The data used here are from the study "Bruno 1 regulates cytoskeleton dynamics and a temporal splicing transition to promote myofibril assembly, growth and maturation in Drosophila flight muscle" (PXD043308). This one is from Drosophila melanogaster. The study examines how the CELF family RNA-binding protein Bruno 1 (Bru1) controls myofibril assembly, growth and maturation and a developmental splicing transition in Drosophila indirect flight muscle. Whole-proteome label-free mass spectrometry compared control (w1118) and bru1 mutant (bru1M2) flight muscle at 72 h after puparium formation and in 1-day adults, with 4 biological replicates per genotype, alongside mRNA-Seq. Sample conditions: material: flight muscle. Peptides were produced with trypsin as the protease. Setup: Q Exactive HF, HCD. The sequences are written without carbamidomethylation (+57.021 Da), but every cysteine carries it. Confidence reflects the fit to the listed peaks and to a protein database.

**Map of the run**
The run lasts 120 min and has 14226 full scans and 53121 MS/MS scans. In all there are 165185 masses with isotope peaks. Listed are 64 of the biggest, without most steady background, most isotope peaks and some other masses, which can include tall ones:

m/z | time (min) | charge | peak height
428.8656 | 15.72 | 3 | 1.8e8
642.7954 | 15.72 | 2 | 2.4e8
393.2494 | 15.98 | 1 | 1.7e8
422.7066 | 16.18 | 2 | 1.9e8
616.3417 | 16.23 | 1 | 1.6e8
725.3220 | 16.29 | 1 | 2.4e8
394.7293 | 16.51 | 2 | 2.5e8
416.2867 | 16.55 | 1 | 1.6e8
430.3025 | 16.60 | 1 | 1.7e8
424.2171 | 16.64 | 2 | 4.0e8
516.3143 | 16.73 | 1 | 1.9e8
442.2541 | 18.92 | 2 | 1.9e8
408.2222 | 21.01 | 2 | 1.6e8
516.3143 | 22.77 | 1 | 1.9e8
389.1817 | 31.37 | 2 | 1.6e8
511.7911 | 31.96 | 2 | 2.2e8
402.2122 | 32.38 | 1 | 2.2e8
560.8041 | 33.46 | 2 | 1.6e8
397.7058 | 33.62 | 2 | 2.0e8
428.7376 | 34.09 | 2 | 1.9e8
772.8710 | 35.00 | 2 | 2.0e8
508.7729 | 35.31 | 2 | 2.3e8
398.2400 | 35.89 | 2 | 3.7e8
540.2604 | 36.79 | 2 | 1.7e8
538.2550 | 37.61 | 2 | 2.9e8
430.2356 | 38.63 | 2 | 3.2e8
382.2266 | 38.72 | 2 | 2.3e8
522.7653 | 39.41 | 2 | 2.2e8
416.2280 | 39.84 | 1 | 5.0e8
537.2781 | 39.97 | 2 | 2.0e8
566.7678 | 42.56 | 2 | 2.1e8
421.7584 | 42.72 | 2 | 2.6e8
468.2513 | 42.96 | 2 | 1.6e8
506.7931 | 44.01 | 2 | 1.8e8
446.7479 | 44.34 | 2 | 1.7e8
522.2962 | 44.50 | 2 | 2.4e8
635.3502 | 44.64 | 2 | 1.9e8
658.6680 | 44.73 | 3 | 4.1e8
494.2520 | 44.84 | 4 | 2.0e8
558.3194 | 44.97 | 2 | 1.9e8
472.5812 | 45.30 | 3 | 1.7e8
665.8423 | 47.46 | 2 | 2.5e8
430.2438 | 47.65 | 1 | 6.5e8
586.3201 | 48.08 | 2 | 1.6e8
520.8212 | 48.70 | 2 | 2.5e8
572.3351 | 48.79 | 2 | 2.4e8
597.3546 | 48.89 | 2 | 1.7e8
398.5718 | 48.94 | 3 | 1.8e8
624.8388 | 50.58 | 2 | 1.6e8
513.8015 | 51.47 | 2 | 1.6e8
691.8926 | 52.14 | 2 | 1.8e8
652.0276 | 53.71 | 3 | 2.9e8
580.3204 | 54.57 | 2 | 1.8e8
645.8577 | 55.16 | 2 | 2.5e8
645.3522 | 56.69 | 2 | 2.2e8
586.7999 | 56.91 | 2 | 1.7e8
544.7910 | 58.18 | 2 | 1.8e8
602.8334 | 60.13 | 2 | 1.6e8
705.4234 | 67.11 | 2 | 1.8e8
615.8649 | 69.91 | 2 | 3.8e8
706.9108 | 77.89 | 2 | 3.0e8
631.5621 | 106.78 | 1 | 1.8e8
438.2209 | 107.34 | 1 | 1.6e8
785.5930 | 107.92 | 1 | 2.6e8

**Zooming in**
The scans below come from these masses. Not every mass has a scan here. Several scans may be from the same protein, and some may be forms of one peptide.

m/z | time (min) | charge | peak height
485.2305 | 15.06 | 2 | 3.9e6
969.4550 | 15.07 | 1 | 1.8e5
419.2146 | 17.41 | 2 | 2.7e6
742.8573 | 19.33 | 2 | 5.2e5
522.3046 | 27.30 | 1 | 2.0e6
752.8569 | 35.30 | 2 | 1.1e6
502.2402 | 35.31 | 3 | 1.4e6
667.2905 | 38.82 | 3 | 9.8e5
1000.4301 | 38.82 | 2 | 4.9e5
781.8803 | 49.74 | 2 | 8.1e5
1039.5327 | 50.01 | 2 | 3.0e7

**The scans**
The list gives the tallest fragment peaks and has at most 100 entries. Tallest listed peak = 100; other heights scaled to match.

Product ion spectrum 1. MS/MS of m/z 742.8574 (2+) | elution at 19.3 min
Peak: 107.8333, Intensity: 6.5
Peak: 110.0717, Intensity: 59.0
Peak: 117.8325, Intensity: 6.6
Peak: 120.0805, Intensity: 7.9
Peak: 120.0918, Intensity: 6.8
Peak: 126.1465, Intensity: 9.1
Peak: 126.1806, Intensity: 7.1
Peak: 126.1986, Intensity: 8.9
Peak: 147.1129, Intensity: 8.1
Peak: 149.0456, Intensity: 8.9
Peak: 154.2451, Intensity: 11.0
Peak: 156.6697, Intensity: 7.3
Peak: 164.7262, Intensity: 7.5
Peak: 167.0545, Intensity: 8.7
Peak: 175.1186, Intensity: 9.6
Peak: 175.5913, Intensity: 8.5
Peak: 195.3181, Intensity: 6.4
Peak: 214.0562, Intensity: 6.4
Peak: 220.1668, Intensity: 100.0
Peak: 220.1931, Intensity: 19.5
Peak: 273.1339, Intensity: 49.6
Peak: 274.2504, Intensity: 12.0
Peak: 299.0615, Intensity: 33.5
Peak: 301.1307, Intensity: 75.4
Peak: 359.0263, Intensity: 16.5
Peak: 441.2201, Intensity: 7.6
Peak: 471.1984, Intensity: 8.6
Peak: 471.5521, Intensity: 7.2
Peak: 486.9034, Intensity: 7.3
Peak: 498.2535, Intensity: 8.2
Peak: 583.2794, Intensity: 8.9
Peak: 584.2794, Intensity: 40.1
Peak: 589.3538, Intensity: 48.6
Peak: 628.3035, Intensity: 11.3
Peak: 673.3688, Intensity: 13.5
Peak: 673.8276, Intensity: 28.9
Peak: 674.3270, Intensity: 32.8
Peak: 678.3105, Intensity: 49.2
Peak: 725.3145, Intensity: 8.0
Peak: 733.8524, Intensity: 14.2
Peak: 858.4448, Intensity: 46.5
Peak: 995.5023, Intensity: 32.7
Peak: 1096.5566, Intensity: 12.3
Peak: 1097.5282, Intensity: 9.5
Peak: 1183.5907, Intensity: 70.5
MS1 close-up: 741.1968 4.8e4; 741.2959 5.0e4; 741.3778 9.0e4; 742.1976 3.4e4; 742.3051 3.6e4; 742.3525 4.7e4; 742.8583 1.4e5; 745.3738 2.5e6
Ions assigned:
ion	m/z
imm. H	110.0717
y1	175.1186
a2	273.1339
b2	301.1307
b4-18	471.1984
y9^2+	498.2535
y11-18^2+	583.2794
y6	673.3688
y12^2+	673.8276
y12^2+ isotope	674.3270
precursor-17^2+	733.8524
y8	858.4448
y9	995.5023
y10	1096.5566
y11	1183.5907
Assignment: HYSTHGQAVEQAR with an M+1 precursor
Match probability: 0.99
Competing matches: -
Source protein: Fondue, isoform B (fon, Q9VIX7)

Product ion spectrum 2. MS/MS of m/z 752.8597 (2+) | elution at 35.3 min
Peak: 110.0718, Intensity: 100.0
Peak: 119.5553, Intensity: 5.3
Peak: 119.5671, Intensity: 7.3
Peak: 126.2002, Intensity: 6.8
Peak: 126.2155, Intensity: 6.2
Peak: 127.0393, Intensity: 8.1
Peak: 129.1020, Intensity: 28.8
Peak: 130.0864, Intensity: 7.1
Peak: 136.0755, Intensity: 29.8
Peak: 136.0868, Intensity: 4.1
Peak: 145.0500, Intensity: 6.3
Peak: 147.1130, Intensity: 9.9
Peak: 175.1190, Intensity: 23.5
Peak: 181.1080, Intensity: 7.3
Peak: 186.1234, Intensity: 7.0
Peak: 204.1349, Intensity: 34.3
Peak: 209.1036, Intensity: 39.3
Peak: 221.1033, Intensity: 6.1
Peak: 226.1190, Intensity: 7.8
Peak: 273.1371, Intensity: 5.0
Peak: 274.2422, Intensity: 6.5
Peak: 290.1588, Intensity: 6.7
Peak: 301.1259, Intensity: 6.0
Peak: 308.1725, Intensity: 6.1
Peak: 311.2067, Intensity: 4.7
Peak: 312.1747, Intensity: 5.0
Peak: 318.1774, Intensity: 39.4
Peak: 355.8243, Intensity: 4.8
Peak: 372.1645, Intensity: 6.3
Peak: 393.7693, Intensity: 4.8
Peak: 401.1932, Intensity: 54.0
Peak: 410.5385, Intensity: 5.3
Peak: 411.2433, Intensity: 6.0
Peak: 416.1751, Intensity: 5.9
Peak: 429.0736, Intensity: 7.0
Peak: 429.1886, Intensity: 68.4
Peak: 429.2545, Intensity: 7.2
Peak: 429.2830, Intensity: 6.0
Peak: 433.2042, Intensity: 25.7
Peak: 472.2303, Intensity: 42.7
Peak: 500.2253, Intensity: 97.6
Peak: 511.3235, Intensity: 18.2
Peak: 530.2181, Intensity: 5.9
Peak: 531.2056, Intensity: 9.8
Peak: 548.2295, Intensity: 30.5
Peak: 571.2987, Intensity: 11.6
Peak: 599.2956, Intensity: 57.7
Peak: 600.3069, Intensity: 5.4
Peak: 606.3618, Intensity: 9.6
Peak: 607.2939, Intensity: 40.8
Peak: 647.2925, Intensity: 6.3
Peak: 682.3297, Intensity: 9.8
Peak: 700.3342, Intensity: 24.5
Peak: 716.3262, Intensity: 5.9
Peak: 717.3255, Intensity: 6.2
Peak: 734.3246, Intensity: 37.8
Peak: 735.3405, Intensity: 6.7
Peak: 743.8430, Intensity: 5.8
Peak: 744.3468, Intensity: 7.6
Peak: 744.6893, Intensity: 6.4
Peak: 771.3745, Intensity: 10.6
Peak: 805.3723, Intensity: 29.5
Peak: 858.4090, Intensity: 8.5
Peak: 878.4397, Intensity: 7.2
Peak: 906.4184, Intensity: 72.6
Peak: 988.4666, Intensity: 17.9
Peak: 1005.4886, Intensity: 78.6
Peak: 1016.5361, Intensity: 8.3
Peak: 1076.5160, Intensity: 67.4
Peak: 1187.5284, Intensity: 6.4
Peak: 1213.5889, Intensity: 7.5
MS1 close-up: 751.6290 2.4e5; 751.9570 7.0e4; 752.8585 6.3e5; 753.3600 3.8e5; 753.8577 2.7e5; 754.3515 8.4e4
Ions assigned:
ion	m/z
imm. H	110.0718
y1-18	129.1020
y1-17	130.0864
imm. Y	136.0755
y1	147.1130
internal HA-28	181.1080
y2-18	186.1234
y2	204.1349
internal HA	209.1036
internal HAV	308.1725
y3	318.1774
internal YHA	372.1645
a4	401.1932
y4-17	416.1751
b4	429.1886
y4	433.2042
a5	472.2303
b5	500.2253
y5-18	530.2181
y5-17	531.2056
y5	548.2295
a6	571.2987
b6	599.2956
y12^2+	607.2939
y6	647.2925
b7-18	682.3297
b7	700.3342
y7-18	716.3262
y14^2+	717.3255
y7	734.3246
precursor-18^2+	743.8430
precursor-17^2+	744.3468
b8	771.3745
y8	805.3723
b9	858.4090
y9	906.4184
y10-17	988.4666
y10	1005.4886
y11	1076.5160
b12	1187.5284
y12	1213.5889
Assignment: AGYHAVTASVDDNGK
Match probability: 0.90
Competing matches: -
Source protein: Fondue, isoform B (fon, Q9VIX7)

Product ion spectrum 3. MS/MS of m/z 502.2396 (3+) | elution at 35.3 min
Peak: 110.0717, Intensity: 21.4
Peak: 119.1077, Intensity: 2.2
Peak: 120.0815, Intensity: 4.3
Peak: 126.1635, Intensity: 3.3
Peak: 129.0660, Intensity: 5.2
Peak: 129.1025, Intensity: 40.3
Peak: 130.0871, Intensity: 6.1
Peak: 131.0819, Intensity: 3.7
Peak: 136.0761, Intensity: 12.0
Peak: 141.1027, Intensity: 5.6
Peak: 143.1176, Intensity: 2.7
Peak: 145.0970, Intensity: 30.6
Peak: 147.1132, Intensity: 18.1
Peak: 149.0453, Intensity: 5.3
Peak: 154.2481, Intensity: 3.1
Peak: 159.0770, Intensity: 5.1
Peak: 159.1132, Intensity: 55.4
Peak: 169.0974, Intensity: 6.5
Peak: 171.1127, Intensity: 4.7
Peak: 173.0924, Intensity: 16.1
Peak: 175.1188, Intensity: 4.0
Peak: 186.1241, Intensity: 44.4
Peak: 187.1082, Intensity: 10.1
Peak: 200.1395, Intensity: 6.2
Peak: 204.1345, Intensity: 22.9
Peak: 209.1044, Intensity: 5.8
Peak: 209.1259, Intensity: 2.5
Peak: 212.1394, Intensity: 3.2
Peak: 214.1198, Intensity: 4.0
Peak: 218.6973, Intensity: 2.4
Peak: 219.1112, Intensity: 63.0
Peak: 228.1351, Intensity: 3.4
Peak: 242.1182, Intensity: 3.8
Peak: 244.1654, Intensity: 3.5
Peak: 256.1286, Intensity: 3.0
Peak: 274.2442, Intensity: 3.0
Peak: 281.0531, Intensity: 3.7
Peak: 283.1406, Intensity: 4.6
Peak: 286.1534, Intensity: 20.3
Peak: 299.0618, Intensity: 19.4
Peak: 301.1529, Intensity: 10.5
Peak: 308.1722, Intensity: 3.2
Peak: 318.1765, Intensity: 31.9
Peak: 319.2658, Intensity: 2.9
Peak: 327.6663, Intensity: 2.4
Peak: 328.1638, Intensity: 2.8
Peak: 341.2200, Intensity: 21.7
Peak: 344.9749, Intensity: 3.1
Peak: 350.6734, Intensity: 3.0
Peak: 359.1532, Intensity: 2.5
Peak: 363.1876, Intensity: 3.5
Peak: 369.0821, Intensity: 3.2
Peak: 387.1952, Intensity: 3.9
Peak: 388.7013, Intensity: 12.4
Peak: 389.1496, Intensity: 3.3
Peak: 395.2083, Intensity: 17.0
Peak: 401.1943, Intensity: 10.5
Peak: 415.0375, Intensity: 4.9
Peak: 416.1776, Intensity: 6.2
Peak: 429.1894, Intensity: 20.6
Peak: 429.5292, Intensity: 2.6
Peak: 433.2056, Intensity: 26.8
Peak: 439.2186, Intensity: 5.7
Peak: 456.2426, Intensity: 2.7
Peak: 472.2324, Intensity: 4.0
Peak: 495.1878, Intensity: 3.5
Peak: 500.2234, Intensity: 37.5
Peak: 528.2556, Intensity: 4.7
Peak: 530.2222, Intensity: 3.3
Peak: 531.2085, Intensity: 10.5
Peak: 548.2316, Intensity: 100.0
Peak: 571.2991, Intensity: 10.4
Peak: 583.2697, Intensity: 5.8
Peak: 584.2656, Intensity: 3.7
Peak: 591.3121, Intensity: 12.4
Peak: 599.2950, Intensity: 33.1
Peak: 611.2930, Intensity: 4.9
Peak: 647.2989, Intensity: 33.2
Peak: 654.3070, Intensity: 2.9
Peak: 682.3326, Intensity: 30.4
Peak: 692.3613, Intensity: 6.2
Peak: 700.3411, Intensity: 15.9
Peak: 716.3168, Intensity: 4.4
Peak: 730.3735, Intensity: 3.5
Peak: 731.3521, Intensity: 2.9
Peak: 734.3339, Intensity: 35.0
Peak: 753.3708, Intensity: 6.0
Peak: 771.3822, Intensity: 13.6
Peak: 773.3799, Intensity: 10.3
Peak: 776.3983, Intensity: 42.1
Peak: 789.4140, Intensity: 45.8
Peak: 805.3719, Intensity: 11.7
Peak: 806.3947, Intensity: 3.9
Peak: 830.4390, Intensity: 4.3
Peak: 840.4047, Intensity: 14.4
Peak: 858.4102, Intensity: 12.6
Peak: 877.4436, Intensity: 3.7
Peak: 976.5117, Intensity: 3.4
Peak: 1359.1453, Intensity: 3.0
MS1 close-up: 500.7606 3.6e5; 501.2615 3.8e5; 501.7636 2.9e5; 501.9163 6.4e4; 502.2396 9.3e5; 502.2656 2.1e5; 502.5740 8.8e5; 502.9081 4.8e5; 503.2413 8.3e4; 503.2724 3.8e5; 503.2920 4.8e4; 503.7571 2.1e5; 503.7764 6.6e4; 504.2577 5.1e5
Same neutral mass as scan 2, in a different charge state and at about the same time. Recurring here: that scan's y1, y2, y3, y4, y5, y6, y7 and y8.
Ions assigned:
ion	m/z
imm. H	110.0717
b2	129.0660
y1-18	129.1025
y1-17	130.0871
internal AS-28	131.0819
imm. Y	136.0761
internal AV-28	143.1176
internal TA-28	145.0970
y1	147.1132
internal AS	159.0770
internal AV	171.1127
internal TA	173.0924
y2-18	186.1241
y2-17	187.1082
y2	204.1345
internal HA	209.1044
y3-17	301.1529
internal HAV	308.1722
y3	318.1765
b7^2+	350.6734
y7-17^2+	359.1532
a4	401.1943
y4-17	416.1776
b4	429.1894
y4	433.2056
a5	472.2324
b5	500.2234
y5-18	530.2222
y5-17	531.2085
y5	548.2316
a6	571.2991
b6	599.2950
y6	647.2989
b7-18	682.3326
b7	700.3411
y7-18	716.3168
y7	734.3339
b8-18	753.3708
b8	771.3822
y8	805.3719
b9-18	840.4047
b9	858.4102
Assignment: AGYHAVTASVDDNGK
Match probability: 0.99
Competing matches: -
Source protein: Fondue, isoform B (fon, Q9VIX7)

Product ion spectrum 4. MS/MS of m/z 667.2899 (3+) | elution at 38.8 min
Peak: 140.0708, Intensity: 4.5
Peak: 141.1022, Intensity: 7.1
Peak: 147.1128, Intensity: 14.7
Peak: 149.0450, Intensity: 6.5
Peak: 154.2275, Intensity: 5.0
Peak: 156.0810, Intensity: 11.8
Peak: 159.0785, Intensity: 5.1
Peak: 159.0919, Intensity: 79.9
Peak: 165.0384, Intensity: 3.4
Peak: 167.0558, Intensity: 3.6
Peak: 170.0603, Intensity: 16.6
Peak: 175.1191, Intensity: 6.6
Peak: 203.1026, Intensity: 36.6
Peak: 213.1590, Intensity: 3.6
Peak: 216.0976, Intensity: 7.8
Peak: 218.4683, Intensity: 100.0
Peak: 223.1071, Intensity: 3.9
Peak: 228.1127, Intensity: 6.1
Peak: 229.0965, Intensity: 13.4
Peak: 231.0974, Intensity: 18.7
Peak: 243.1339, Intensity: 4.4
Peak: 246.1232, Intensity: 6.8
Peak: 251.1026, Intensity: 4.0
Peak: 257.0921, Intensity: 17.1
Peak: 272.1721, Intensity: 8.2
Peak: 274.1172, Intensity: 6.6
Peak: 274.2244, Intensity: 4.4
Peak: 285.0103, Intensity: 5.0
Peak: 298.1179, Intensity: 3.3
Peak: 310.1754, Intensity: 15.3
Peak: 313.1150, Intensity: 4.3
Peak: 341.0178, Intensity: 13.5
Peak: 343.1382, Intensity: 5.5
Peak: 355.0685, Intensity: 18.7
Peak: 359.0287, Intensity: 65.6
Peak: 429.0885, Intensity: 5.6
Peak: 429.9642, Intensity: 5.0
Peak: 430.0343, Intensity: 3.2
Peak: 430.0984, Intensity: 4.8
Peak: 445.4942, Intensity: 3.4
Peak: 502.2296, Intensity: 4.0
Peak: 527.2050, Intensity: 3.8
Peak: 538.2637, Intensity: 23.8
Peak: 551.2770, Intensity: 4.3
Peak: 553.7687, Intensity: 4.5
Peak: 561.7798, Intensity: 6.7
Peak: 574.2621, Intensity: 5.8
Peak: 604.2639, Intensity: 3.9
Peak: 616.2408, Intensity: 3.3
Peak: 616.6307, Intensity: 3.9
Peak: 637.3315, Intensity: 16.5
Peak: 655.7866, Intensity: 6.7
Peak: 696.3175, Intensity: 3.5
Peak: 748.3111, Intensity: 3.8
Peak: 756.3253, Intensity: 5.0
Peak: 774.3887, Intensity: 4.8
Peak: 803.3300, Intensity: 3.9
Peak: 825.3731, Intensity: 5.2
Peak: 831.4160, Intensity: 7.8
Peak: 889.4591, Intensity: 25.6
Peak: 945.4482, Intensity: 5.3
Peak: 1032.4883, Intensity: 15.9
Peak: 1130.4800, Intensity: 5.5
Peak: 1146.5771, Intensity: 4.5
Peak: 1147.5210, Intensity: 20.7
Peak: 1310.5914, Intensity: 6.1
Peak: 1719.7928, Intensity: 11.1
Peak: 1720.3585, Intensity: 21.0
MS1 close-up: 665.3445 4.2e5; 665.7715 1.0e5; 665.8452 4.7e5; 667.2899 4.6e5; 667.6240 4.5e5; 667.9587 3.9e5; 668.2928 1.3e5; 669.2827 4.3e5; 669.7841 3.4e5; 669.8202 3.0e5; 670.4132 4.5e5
Ions assigned:
ion	m/z
y1	147.1128
imm. W	159.0919
a2	246.1232
b2	274.1172
y2	310.1754
b3-18	343.1382
y4	538.2637
y10^2+	574.2621
y5	637.3315
y11^2+	655.7866
y13^2+	756.3253
y6	774.3887
y7	831.4160
y8	945.4482
y9	1032.4883
y10-17	1130.4800
y10	1147.5210
y11	1310.5914
Assignment: WSSQNSYDSNGHVNNYK
Match probability: 0.99
Competing matches: -
Source protein: Fondue, isoform B (fon, Q9VIX7)

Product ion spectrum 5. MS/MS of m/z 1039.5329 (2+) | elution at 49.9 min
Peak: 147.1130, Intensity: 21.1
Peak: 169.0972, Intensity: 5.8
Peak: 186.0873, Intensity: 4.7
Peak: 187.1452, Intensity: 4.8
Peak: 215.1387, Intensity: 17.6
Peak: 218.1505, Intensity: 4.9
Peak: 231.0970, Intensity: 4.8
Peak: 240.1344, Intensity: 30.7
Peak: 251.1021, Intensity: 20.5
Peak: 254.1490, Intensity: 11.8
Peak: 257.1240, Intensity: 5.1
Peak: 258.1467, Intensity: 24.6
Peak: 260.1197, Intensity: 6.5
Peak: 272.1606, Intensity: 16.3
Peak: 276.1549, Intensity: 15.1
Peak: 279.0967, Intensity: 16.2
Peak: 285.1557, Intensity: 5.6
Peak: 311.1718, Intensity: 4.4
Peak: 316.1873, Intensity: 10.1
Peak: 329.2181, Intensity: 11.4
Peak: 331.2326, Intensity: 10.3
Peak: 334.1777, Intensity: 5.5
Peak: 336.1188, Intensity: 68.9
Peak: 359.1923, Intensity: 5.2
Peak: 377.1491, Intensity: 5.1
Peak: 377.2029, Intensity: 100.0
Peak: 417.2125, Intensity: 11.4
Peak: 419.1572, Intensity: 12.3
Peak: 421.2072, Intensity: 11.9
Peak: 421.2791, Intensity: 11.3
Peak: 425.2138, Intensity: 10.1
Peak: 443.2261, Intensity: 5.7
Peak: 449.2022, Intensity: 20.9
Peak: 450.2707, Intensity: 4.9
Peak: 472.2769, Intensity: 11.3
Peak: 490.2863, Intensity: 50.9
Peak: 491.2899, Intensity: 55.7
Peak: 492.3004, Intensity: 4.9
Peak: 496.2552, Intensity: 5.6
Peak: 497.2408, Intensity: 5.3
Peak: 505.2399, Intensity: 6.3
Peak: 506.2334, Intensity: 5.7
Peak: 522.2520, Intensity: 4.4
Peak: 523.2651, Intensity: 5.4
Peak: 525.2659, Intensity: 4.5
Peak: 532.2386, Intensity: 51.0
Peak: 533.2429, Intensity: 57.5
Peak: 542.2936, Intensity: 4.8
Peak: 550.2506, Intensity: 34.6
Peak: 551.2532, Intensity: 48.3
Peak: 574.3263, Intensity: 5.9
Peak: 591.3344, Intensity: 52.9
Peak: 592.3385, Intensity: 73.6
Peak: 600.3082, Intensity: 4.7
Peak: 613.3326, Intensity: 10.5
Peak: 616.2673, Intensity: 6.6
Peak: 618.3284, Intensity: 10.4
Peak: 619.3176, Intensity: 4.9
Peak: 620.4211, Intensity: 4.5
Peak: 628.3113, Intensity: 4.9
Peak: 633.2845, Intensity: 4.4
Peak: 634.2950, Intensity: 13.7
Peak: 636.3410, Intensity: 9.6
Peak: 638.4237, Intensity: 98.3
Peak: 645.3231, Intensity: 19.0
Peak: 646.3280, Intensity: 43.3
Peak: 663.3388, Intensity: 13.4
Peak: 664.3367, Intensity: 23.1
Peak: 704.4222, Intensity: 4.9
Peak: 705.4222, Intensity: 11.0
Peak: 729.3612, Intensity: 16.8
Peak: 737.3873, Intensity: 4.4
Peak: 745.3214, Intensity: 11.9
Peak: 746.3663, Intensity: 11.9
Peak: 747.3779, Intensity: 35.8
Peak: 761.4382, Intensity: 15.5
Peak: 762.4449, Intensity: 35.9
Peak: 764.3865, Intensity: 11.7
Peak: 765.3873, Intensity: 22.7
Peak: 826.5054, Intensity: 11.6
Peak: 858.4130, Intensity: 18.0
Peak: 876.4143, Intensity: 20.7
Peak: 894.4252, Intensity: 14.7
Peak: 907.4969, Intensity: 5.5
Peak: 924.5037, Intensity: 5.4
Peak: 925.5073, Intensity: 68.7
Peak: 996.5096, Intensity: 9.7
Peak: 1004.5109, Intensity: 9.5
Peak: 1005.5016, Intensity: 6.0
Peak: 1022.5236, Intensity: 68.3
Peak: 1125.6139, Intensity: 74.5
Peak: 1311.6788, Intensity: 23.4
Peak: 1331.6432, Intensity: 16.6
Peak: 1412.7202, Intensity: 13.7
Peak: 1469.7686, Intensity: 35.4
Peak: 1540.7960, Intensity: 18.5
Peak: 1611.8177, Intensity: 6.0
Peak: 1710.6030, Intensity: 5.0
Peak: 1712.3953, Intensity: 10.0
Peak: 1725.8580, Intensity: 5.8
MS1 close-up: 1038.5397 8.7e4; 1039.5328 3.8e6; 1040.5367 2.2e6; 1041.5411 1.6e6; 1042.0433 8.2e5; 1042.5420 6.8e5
Ions assigned: nothing assigned
Assignment: no reliable match

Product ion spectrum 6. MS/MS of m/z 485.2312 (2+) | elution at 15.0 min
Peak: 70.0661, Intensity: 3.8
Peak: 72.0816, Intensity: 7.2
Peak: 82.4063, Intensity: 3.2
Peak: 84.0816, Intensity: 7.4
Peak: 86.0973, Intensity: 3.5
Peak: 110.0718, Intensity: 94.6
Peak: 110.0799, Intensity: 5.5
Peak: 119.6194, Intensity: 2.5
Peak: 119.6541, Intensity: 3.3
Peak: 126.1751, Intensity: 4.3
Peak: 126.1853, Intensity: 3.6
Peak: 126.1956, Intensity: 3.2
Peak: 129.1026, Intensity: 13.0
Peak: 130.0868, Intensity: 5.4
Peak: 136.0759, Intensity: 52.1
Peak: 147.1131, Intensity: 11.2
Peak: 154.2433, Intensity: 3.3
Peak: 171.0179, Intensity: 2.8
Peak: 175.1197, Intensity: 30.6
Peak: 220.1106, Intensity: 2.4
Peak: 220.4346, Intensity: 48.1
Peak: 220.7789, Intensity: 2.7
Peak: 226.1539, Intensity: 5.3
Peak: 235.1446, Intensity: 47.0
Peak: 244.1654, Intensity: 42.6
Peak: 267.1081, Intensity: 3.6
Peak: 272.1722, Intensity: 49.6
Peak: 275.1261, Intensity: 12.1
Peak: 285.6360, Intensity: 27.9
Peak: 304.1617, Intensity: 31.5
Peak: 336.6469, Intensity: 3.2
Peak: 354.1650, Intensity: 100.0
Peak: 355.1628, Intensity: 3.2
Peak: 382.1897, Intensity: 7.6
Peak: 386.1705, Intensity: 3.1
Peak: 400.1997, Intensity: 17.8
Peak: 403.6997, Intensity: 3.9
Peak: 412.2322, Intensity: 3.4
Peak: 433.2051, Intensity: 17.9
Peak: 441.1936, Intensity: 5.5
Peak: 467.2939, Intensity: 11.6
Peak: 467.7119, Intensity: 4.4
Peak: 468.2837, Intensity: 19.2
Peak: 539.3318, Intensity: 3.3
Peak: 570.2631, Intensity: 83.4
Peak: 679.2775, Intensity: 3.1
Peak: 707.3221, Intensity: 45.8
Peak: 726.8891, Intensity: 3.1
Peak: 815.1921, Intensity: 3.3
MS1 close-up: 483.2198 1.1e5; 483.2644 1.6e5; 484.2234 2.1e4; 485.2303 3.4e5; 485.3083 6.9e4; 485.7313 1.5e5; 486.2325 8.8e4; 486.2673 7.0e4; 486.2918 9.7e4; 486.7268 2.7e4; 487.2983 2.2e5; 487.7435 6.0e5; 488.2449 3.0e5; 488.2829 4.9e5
Ions assigned:
ion	m/z
imm. V	72.0816
imm. H	110.0718
imm. Y	136.0759
y1	175.1197
a2	235.1446
internal HE	267.1081
internal HH	275.1261
y4^2+	285.6360
y2	304.1617
y5^2+	354.1650
b3-18	382.1897
b3	400.1997
y6^2+	403.6997
y3	433.2051
y4	570.2631
y5	707.3221
Assignment: YVHHEER
Match probability: 0.99
Competing matches: -
Source protein: Fondue, isoform B (fon, Q9VIX7)

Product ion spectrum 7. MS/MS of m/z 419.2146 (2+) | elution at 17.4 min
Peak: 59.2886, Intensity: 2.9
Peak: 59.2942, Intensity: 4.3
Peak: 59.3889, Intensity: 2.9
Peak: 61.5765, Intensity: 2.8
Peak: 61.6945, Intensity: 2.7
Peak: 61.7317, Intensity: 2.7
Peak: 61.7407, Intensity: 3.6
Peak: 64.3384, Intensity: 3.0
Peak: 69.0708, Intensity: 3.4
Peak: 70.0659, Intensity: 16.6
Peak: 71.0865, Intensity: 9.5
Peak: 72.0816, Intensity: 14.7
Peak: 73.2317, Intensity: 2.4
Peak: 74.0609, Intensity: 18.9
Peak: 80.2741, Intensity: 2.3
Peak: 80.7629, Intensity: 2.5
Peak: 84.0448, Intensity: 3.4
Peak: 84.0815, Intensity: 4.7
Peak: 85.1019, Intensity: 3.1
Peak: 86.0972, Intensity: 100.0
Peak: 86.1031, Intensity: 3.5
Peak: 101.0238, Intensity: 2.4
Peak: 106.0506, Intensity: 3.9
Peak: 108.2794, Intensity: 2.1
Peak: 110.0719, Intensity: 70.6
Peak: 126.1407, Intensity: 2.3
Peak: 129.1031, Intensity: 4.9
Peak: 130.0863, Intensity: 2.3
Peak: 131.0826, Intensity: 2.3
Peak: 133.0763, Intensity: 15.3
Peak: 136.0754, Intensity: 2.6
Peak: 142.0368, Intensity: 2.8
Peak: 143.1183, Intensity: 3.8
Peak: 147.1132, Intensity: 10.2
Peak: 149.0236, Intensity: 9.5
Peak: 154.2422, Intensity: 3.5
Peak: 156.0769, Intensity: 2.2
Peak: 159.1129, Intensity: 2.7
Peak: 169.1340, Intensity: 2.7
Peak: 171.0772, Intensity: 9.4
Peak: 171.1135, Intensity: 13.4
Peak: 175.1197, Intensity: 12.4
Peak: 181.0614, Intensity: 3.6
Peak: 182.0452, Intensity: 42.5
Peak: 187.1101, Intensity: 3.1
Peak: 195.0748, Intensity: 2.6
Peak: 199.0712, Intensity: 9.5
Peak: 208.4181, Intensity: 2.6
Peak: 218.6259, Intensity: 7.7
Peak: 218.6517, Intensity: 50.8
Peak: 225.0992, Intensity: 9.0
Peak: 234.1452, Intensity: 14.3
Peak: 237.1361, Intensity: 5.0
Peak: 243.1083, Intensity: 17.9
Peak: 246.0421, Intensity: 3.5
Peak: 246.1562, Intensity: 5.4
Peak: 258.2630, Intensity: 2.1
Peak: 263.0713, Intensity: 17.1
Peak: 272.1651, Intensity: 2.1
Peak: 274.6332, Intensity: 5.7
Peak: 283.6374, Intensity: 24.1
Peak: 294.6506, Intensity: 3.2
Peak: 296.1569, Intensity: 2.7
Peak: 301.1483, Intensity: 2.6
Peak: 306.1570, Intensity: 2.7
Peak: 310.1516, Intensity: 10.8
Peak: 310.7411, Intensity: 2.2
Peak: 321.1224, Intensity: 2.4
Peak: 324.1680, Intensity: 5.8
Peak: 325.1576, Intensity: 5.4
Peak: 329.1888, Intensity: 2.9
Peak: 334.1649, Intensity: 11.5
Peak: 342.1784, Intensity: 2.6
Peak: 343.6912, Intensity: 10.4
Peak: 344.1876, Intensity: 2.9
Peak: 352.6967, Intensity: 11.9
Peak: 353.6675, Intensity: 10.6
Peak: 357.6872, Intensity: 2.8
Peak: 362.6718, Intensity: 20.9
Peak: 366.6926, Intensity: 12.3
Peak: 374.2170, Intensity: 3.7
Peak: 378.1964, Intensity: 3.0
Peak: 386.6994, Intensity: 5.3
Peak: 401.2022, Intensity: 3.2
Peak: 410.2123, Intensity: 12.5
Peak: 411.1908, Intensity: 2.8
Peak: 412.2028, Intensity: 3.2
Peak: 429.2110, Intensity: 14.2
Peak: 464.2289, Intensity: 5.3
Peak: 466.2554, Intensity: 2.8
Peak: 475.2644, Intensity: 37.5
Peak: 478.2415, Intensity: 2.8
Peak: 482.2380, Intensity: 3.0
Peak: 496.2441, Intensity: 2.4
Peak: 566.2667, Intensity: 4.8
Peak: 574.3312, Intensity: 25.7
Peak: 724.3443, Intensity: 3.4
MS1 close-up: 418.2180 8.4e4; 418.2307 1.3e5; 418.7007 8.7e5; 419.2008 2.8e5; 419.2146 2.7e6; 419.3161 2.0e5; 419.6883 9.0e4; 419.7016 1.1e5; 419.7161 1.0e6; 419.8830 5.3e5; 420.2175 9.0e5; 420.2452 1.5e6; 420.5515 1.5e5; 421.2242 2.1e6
Ions assigned:
ion	m/z
imm. V	72.0816
imm. T	74.0609
imm. L/I	86.0972
y1	106.0506
imm. H	110.0719
a2	143.1183
internal SV-28	159.1129
b2	171.1135
internal SV	187.1101
y2-18	225.0992
internal VH	237.1361
y2	243.1083
b3	272.1651
y5-18^2+	274.6332
y5^2+	283.6374
y3-18	324.1680
y6-18^2+	325.1576
y6^2+	334.1649
y3	342.1784
y7-18^2+	353.6675
b7-18^2+	357.6872
y7^2+	362.6718
b7^2+	366.6926
precursor-18^2+	410.2123
y4-18	411.1908
y4	429.2110
b5-18	478.2415
b5	496.2441
y5	566.2667
y7	724.3443
Assignment: IGTHSVHS
Match probability: 0.99
Competing matches: -
Source protein: Fondue, isoform B (fon, Q9VIX7)

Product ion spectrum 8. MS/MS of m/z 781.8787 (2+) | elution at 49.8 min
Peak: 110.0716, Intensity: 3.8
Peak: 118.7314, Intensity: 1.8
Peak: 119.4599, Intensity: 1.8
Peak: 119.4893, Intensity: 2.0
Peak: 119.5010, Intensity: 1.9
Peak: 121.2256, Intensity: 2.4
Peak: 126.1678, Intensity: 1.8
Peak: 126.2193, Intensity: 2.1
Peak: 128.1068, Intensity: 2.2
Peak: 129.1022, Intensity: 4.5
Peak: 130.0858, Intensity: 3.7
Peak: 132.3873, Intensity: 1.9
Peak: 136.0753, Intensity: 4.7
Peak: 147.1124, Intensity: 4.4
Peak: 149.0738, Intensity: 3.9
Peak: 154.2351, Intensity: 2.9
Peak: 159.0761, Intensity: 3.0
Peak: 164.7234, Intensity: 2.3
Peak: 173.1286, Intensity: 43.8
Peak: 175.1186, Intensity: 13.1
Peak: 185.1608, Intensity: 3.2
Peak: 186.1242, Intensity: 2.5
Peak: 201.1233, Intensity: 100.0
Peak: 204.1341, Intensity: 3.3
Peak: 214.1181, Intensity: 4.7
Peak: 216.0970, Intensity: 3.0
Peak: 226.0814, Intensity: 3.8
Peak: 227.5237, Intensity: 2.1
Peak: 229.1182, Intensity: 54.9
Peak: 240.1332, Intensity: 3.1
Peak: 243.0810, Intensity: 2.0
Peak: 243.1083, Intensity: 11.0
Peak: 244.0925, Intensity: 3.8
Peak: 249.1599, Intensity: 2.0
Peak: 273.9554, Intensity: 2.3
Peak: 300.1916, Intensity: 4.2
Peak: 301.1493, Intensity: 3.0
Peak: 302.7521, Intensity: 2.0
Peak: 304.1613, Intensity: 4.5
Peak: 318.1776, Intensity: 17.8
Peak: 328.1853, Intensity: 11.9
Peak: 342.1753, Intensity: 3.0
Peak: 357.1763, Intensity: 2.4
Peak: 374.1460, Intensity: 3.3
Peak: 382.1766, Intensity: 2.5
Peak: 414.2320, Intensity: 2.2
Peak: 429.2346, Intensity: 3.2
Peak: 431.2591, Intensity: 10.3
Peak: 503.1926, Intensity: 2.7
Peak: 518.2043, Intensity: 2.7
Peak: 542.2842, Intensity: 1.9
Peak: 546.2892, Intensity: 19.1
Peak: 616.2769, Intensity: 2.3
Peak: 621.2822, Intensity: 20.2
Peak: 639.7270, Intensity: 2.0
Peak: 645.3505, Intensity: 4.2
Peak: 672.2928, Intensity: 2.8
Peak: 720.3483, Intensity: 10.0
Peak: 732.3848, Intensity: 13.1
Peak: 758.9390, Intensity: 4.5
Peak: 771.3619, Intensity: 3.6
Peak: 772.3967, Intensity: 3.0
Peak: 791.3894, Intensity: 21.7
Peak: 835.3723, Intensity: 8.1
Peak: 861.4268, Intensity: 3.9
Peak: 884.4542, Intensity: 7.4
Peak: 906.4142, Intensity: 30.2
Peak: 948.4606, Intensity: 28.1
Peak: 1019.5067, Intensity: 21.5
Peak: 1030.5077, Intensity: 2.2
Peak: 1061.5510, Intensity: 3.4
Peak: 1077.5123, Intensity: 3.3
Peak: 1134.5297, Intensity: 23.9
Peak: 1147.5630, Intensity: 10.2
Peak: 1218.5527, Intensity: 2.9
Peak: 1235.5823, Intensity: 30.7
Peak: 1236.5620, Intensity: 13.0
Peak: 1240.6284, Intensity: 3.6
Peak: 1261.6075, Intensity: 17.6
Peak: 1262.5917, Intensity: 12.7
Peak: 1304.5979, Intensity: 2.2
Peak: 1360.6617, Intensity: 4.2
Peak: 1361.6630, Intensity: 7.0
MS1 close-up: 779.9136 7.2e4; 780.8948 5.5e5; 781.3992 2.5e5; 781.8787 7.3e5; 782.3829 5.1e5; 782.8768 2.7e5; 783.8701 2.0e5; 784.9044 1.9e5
Ions assigned:
ion	m/z
y1-18	129.1022
y1-17	130.0858
y1	147.1124
internal TG	159.0761
y2-18	186.1242
a2	201.1233
y2	204.1341
b2	229.1182
a3	300.1916
y3-17	301.1493
y3	318.1776
b3	328.1853
y4-17	414.2320
b4	429.2346
y4	431.2591
y5	546.2892
y6	645.3505
y7	732.3848
y8	861.4268
y9	948.4606
y10	1077.5123
y11	1134.5297
y12-17	1218.5527
y12	1235.5823
Assignment: DLVTGESESVDINGK
Match probability: 0.99
Competing matches: -
Source protein: Fondue, isoform B (fon, Q9VIX7)

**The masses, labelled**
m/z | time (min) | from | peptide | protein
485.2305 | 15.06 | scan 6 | YVHHEER | fon
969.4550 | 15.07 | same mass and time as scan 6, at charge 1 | YVHHEER | fon
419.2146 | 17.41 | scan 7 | IGTHSVHS | fon
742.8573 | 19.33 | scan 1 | HYSTHGQAVEQAR with an M+1 precursor | fon
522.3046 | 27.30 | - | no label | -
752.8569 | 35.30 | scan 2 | AGYHAVTASVDDNGK | fon
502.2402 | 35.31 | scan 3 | AGYHAVTASVDDNGK | fon
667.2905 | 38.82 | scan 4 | WSSQNSYDSNGHVNNYK | fon
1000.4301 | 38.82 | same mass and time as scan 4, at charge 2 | WSSQNSYDSNGHVNNYK | fon
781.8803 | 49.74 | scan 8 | DLVTGESESVDINGK | fon
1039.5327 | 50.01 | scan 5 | no label | -

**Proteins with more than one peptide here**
- Scans 1, 2, 3, 4, 6, 7 and 8: 6 peptides of Fondue, isoform B (fon, Q9VIX7). These scans cover residues 34-46, 258-264, 522-553 and 555-577 of its 577 residues.